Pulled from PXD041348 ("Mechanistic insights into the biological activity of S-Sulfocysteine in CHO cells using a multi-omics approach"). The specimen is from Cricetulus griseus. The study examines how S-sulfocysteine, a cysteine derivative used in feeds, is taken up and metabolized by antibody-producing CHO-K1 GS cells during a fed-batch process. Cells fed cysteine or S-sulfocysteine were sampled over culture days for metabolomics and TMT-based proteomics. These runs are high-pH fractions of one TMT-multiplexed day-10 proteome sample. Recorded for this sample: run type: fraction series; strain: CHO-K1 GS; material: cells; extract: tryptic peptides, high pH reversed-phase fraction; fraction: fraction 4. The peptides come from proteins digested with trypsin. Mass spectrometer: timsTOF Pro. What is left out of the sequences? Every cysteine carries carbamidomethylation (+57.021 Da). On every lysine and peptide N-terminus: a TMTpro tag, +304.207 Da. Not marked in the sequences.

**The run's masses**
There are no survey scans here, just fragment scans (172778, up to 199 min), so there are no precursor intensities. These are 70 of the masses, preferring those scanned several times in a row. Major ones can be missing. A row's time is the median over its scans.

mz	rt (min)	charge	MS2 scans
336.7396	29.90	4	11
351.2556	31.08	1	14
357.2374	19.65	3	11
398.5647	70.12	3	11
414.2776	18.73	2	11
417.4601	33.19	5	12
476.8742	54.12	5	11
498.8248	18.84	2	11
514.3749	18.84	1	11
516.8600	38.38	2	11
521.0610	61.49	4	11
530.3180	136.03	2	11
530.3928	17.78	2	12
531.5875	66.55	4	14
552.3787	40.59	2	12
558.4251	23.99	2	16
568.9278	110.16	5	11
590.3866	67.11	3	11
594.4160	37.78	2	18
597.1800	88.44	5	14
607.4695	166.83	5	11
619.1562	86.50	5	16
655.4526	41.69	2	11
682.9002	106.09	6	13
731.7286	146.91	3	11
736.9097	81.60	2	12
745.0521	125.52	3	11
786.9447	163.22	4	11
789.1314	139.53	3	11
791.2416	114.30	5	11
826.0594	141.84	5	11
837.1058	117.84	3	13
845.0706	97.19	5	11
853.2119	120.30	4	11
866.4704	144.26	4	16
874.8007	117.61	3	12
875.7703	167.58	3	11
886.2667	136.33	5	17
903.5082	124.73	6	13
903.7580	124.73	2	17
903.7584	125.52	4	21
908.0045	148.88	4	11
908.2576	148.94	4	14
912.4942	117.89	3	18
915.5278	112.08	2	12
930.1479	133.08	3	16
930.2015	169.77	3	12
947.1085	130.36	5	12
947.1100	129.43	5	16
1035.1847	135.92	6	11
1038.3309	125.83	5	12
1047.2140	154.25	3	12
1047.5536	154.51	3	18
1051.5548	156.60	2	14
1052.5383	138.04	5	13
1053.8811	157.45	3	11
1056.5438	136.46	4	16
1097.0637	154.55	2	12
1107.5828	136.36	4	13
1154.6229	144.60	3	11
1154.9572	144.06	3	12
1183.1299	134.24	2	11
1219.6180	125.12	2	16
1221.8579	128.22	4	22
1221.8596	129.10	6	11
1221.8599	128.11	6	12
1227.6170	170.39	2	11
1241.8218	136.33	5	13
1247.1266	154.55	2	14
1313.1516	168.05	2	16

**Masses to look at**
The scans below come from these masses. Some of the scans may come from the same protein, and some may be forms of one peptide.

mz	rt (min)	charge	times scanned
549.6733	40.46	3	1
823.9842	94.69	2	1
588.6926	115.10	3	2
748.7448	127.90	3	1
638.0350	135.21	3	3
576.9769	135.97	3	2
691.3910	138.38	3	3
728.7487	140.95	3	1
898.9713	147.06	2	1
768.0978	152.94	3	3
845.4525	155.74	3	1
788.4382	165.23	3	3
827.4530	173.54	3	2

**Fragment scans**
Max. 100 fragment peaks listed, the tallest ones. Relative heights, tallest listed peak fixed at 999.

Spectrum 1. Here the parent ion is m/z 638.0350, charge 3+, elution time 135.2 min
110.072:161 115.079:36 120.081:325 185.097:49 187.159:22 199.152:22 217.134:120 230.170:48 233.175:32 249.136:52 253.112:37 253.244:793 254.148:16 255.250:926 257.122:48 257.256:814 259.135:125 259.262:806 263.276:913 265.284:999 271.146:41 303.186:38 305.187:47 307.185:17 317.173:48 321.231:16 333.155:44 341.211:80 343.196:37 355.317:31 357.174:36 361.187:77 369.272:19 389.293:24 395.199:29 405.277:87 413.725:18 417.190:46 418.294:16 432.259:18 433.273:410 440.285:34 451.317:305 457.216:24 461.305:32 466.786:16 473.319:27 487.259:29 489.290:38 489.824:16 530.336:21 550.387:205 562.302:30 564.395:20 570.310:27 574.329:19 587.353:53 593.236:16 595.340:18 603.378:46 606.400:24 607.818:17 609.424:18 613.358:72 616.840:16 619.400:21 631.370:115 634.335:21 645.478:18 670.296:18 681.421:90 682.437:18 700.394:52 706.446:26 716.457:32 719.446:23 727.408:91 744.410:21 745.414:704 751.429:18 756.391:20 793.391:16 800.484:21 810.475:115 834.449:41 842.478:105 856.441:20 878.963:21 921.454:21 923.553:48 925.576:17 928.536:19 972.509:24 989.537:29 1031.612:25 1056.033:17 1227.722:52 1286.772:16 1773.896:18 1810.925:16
Assignment: QPTNPFLEMVK (0.99)
Protein: PDS5 cohesin associated factor A (Pds5a, A0A8C2LFI0)
Marked peaks: 451.317 (y1), 550.387 (y2), 681.421 (y3), 810.475 (y4), 923.553 (y5), 433.273 (b1), 631.370 (b3), 745.414 (b4), 842.478 (b5), 989.537 (b6), 613.358 (b3-H2O), 727.408 (b4-H2O), 972.509 (b6-NH3), 405.277 (a1), 603.378 (a3), 120.081 (imm(F))

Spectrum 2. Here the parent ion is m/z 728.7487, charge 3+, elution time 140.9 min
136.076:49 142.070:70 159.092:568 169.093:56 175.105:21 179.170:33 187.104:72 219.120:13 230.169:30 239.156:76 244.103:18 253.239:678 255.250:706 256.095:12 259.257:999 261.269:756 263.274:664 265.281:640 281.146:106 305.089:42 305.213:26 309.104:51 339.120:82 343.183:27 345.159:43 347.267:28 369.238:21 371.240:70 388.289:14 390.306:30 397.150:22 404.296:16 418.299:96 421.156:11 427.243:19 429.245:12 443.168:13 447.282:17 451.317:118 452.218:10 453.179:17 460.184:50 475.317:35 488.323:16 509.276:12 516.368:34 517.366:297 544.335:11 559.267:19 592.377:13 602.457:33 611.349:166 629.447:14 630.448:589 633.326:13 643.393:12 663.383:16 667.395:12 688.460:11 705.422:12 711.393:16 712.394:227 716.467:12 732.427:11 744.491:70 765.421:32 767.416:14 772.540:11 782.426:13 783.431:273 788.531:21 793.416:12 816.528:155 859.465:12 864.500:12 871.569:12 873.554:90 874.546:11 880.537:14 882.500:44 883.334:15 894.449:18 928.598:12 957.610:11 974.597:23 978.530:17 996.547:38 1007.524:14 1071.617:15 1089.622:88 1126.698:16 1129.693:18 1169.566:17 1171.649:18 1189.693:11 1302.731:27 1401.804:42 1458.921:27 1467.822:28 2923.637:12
Assignment: LVIWGTDVNVATCK (0.99)
Protein: DNA replication licensing factor MCM4 (Mcm4, G3I2I1)
Marked peaks: 451.317 (y1), 611.349 (y2), 712.394 (y3), 783.431 (y4), 882.500 (y5), 996.547 (y6), 418.299 (b1), 517.366 (b2), 630.448 (b3), 816.528 (b4), 873.554 (b5), 974.597 (b6), 1089.622 (b7), 1302.731 (b9), 1401.804 (b10), 765.421 (y4-H2O), 864.500 (y5-H2O), 978.530 (y6-H2O), 1071.617 (b7-H2O), 390.306 (a1), 602.457 (a3), 788.531 (a4), 460.184 (int(WGTD)), 159.092 (imm(W)), 305.213 (whole tag)

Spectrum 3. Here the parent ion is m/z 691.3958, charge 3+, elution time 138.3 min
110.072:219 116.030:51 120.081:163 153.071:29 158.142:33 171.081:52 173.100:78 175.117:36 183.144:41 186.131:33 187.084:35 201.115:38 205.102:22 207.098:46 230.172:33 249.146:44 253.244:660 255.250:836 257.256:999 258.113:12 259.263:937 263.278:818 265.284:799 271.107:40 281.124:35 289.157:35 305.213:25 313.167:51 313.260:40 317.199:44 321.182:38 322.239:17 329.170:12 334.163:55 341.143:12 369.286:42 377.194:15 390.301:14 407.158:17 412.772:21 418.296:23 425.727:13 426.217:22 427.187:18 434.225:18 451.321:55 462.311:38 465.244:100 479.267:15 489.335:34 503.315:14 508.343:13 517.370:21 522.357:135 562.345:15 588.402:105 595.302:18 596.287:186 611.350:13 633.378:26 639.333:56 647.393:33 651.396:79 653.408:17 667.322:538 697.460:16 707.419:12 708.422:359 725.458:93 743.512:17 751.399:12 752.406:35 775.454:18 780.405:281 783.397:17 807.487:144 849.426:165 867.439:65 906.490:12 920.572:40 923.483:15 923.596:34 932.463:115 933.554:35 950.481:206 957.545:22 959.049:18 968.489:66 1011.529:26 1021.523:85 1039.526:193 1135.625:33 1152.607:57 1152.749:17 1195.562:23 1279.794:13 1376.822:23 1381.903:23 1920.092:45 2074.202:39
Assignment: CMALSTAILVGEAK (0.99)
Protein: Methylmalonate-semialdehyde/malonate-semialdehyde dehydrogenase [acylating], mitochondrial (Aldh6a1, A0A8C2N1P2)
Marked peaks: 451.321 (y1), 522.357 (y2), 651.396 (y3), 708.422 (y4), 807.487 (y5), 920.572 (y6), 465.244 (b1), 596.287 (b2), 667.322 (b3), 780.405 (b4), 867.439 (b5), 968.489 (b6), 1039.526 (b7), 1152.607 (b8), 317.199 (y3-H2O^2), 849.426 (b5-H2O), 950.481 (b6-H2O), 1021.523 (b7-H2O), 639.333 (a3), 1011.529 (a7), 305.213 (whole tag)

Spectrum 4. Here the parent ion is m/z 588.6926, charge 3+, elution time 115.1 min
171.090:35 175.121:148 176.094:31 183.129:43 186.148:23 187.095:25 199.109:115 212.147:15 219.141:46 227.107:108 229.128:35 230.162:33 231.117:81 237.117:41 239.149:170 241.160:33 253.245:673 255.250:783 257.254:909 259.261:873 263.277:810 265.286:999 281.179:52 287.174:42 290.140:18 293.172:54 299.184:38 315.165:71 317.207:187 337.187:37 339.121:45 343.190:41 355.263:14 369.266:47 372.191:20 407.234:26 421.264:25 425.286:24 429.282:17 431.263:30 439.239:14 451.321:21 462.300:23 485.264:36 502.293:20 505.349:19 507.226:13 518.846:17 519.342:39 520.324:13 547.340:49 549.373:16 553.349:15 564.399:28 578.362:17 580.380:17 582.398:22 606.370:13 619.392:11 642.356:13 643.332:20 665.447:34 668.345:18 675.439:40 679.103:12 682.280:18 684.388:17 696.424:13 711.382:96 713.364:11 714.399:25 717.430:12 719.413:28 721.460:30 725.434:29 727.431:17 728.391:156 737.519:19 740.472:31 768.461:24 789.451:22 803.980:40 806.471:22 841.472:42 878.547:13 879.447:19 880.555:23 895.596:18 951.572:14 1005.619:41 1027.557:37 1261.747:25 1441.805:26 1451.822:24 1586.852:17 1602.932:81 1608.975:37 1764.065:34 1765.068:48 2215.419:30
Assignment: KWLPELVDR (0.90)
Protein: Methylmalonate-semialdehyde/malonate-semialdehyde dehydrogenase [acylating], mitochondrial (Aldh6a1, A0A8C2N1P2)
Marked peaks: 175.121 (y1), 502.293 (y4), 728.391 (y6), 841.472 (y7), 1027.557 (y8), 343.190 (y8^3), 737.519 (b1), 369.266 (b1^2), 462.300 (b2^2), 518.846 (b3^2), 372.191 (y3-NH3), 485.264 (y4-NH3), 895.596 (a2), 1764.065 (prec), 1765.068 (prec 13C)

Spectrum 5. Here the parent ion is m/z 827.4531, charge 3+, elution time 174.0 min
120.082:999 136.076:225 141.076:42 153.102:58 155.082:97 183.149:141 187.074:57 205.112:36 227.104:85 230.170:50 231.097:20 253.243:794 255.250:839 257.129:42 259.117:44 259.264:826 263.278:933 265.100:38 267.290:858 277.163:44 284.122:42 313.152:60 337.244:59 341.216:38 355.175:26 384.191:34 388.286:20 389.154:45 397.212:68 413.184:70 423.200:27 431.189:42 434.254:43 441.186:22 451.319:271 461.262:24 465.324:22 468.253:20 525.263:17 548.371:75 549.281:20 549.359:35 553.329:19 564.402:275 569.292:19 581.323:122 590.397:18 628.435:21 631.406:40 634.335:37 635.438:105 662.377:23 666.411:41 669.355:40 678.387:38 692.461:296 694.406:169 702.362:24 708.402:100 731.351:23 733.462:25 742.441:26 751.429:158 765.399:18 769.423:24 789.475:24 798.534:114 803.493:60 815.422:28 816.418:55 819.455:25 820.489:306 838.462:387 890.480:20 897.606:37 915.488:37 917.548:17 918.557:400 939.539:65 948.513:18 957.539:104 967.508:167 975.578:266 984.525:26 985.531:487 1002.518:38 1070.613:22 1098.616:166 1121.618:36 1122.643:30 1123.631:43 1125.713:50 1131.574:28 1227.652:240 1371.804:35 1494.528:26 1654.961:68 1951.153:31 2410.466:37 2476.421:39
Assignment: EFIGSFLEMFGPEGALK (0.99)
Protein: Choline-phosphate cytidylyltransferase A (PCYT1A, P49584)
Marked peaks: 451.319 (y1), 564.402 (y2), 635.438 (y3), 692.461 (y4), 918.557 (y6), 975.578 (y7), 1122.643 (y8), 434.254 (b1), 581.323 (b2), 694.406 (b3), 751.429 (b4), 838.462 (b5), 985.531 (b6), 1098.616 (b7), 1227.652 (b8), 803.493 (y5-H2O), 967.508 (b6-H2O), 553.329 (a2), 666.411 (a3), 957.539 (a6), 1070.613 (a7), 284.122 (int(GPE)), 431.189 (int(FGPE)), 120.082 (imm(F))

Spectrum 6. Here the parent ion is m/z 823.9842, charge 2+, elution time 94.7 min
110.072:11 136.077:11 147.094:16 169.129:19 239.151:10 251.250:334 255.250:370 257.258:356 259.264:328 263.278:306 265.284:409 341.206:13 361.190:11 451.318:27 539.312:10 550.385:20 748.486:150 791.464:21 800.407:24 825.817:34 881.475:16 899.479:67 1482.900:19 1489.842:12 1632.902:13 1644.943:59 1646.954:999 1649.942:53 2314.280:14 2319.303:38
Assignment: FSSSSVPTVK (0.90)
Protein: Methylmalonate-semialdehyde/malonate-semialdehyde dehydrogenase [acylating], mitochondrial (Aldh6a1, A0A8C2N1P2)
Marked peaks: 451.318 (y1), 550.385 (y2), 748.486 (y4), 539.312 (b2), 800.407 (b5), 899.479 (b6), 1646.954 (prec)

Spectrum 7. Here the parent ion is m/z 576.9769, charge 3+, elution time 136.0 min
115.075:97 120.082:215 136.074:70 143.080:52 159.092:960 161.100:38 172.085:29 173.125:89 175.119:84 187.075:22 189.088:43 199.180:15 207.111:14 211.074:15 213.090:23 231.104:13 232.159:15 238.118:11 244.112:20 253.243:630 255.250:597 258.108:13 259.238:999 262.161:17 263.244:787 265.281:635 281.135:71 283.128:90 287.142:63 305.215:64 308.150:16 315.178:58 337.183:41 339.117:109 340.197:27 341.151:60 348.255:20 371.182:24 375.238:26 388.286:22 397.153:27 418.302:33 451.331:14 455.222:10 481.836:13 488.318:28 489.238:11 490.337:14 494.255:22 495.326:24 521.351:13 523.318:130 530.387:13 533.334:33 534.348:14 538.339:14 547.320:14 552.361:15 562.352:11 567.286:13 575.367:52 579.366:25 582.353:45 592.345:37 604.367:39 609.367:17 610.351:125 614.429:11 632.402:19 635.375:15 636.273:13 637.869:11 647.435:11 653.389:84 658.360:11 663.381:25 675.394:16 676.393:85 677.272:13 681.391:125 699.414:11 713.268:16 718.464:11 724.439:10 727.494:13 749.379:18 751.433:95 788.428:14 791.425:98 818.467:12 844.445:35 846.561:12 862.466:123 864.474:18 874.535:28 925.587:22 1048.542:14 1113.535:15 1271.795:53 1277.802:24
Assignment: AFSAWADTSILSR (0.99)
Protein: Methylmalonate-semialdehyde/malonate-semialdehyde dehydrogenase [acylating], mitochondrial (Aldh6a1, A0A8C2N1P2)
Marked peaks: 175.119 (y1), 375.238 (y3), 488.318 (y4), 676.393 (y6), 791.425 (y7), 862.466 (y8), 1048.542 (y9), 523.318 (b2), 610.351 (b3), 681.391 (b4), 844.445 (y8-H2O), 592.345 (b3-H2O), 663.381 (b4-H2O), 348.255 (a1), 495.326 (a2), 582.353 (a3), 653.389 (a4), 120.082 (imm(F)), 159.092 (imm(W)), 305.215 (whole tag)

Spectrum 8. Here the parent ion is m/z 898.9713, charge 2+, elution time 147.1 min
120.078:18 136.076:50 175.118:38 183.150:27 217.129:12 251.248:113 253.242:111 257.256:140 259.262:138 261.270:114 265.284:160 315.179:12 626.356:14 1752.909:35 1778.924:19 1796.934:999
Assignment: GYTPIYTPFFMR (0.60)
Protein: Serine--tRNA ligase, cytoplasmic (SARS1, P26636), if the peptide is right
Marked peaks: 175.118 (y1), 626.356 (b3), 1796.934 (prec), 120.078 (imm(F)), 136.076 (imm(Y))

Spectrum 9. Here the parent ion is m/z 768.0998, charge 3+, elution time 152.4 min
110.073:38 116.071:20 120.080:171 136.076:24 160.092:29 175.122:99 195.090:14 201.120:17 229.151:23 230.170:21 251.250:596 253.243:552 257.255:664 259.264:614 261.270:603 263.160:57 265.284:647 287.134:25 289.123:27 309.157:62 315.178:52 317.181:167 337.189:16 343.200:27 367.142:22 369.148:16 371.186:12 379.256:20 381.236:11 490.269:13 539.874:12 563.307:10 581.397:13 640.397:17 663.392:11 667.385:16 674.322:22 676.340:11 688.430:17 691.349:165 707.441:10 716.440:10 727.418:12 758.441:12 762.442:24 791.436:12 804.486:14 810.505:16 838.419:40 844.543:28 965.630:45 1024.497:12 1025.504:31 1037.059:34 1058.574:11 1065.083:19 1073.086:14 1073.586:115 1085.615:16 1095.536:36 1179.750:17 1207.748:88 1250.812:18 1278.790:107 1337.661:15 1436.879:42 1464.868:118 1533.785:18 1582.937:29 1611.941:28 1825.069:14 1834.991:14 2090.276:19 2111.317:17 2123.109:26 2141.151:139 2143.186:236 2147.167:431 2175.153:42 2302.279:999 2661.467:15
Assignment: KLDLEAWFPGSGAFR (0.90)
Protein: Serine--tRNA ligase, cytoplasmic (SARS1, P26636)
Marked peaks: 691.349 (y7), 838.419 (y8), 1024.497 (y9), 1095.536 (y10), 1337.661 (y12), 965.630 (b3), 1207.748 (b5), 1278.790 (b6), 1464.868 (b7), 1611.941 (b8), 674.322 (y7-NH3), 1179.750 (a5), 1436.879 (a7), 2302.279 (prec), 120.080 (imm(F))

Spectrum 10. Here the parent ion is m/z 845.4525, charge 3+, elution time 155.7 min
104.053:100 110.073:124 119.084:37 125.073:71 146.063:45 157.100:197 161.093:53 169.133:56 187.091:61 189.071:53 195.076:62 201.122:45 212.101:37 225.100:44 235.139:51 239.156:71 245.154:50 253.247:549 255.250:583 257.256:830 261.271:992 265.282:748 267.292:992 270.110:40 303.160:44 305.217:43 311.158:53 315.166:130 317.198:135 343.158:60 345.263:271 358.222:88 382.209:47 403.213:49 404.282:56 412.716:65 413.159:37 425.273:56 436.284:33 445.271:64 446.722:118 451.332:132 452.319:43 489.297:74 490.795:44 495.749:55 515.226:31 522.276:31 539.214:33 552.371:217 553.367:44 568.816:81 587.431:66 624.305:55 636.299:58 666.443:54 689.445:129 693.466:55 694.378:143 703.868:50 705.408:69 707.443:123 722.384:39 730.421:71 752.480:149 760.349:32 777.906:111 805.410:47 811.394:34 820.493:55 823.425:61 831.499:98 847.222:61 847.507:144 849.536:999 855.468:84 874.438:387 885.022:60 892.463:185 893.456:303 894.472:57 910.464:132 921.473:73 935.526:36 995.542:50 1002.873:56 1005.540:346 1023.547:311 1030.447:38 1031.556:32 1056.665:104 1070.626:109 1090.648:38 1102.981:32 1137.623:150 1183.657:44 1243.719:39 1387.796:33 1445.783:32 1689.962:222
Assignment: ACSVTSLLMGETMPSITK (0.90)
Protein: Methylmalonate-semialdehyde/malonate-semialdehyde dehydrogenase [acylating], mitochondrial (Aldh6a1, A0A8C2N1P2)
Marked peaks: 552.371 (y2), 752.480 (y4), 849.536 (y5), 425.273 (y5^2), 490.795 (y6^2), 722.384 (b4), 823.425 (b5), 910.464 (b6), 1023.547 (b7), 805.410 (b5-H2O), 892.463 (b6-H2O), 1005.540 (b7-H2O), 104.053 (imm(M)), 305.217 (whole tag)

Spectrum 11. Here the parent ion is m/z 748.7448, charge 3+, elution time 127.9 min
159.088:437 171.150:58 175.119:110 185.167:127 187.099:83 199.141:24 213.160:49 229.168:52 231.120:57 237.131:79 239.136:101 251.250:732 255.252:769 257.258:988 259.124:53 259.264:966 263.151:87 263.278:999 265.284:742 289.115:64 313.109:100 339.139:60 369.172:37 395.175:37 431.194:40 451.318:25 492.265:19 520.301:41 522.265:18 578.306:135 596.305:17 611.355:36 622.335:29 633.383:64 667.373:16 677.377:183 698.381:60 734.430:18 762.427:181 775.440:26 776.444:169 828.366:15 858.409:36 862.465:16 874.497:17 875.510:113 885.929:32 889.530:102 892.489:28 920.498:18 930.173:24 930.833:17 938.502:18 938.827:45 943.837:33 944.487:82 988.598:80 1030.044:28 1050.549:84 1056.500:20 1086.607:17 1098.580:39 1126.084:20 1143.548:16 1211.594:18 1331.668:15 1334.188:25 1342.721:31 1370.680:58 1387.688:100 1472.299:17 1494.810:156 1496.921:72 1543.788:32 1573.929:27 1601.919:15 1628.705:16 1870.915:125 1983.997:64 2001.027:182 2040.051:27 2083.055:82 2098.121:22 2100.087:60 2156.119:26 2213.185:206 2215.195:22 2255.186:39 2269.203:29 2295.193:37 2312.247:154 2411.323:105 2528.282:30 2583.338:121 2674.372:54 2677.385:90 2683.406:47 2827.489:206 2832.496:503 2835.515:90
Assignment: SQLELLISPTCSCK (0.90)
Protein: PDS5 cohesin associated factor A (Pds5a, A0A8C2LFI0)
Marked peaks: 451.318 (y1), 611.355 (y2), 698.381 (y3), 858.409 (y4), 1056.500 (y6), 1143.548 (y7), 520.301 (b2), 633.383 (b3), 762.427 (b4), 875.510 (b5), 988.598 (b6), 734.430 (a4)

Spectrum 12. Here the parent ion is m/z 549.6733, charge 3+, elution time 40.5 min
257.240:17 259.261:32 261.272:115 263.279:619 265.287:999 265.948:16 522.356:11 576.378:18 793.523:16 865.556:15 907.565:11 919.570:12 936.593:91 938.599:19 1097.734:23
Assignment: no reliable match

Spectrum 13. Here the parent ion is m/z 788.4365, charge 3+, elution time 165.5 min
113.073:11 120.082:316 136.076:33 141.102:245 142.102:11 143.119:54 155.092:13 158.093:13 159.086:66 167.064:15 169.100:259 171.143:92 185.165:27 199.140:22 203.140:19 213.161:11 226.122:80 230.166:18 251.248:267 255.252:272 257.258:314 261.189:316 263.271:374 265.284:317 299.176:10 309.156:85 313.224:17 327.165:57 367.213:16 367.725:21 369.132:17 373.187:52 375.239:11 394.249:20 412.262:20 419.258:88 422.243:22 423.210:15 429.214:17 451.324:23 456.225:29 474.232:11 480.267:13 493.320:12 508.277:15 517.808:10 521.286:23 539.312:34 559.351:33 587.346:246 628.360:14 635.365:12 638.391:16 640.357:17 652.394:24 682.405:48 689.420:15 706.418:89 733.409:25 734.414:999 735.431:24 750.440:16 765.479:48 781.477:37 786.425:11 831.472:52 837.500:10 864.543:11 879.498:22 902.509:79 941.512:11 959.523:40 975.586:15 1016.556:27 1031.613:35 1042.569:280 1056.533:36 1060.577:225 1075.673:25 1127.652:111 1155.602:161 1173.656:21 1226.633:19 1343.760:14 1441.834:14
Assignment: LYTVCDVALCVINSK (0.90)
Protein: PDS5 cohesin associated factor A (Pds5a, A0A8C2LFI0)
Marked peaks: 451.324 (y1), 652.394 (y3), 765.479 (y4), 864.543 (y5), 682.405 (b3), 781.477 (b4), 941.512 (b5), 1056.533 (b6), 1155.602 (b7), 1226.633 (b8), 635.365 (y3-NH3), 136.076 (imm(Y))

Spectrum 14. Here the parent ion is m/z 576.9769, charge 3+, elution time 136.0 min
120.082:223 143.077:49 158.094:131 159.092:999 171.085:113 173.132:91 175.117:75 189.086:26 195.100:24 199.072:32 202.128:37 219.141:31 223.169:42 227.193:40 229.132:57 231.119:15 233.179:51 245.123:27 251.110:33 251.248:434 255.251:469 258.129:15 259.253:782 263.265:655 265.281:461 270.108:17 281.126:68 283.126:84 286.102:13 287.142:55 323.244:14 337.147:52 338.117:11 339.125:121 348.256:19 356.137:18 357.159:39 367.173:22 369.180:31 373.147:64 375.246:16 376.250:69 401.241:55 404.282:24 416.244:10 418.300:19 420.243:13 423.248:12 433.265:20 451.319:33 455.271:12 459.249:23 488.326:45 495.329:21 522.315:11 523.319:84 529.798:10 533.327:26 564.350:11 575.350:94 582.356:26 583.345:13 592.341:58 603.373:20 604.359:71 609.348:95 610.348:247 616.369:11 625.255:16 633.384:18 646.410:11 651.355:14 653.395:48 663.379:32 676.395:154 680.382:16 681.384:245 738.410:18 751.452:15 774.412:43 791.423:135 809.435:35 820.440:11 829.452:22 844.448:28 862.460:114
Same precursor as scan 7 and at about the same time. Recurring here: scan 7's b2, b3, b4, y1, y6, y7 and y8.
Assignment: AFSAWADTSILSR (0.99)
Protein: Methylmalonate-semialdehyde/malonate-semialdehyde dehydrogenase [acylating], mitochondrial (Aldh6a1, A0A8C2N1P2)
Marked peaks: 175.117 (y1), 575.350 (y5), 676.395 (y6), 791.423 (y7), 862.460 (y8), 376.250 (b1), 523.319 (b2), 610.348 (b3), 681.384 (b4), 158.094 (y1-NH3), 245.123 (y2-NH3), 844.448 (y8-H2O), 592.341 (b3-H2O), 663.379 (b4-H2O), 348.256 (a1), 495.329 (a2), 582.356 (a3), 653.395 (a4), 373.147 (int(WAD)), 401.241 (int(SILS)), 120.082 (imm(F)), 159.092 (imm(W))

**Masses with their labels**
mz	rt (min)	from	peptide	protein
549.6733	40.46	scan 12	no label	-
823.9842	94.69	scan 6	FSSSSVPTVK	Aldh6a1
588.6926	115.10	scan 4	KWLPELVDR	Aldh6a1
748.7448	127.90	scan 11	SQLELLISPTCSCK	Pds5a
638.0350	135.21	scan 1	QPTNPFLEMVK	Pds5a
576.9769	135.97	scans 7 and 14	AFSAWADTSILSR	Aldh6a1
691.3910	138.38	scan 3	CMALSTAILVGEAK	Aldh6a1
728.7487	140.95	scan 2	LVIWGTDVNVATCK	Mcm4
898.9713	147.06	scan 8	GYTPIYTPFFMR (uncertain)	SARS1, if the peptide is right
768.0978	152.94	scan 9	KLDLEAWFPGSGAFR	SARS1
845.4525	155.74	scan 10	ACSVTSLLMGETMPSITK	Aldh6a1
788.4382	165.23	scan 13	LYTVCDVALCVINSK	Pds5a
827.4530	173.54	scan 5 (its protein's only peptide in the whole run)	EFIGSFLEMFGPEGALK	PCYT1A (rests on one peptide)

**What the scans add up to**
- Scans 1, 11 and 13: 3 peptides of PDS5 cohesin associated factor A (Pds5a, A0A8C2LFI0). These scans cover residues 570-583, 601-611 and 1074-1088 of its 1336 residues.
- Scans 3, 4, 6, 7, 10 and 14: 5 peptides of Methylmalonate-semialdehyde/malonate-semialdehyde dehydrogenase [acylating], mitochondrial (Aldh6a1, A0A8C2N1P2). These scans cover residues 33-42, 90-102, 149-166 and 318-340 of its 536 residues.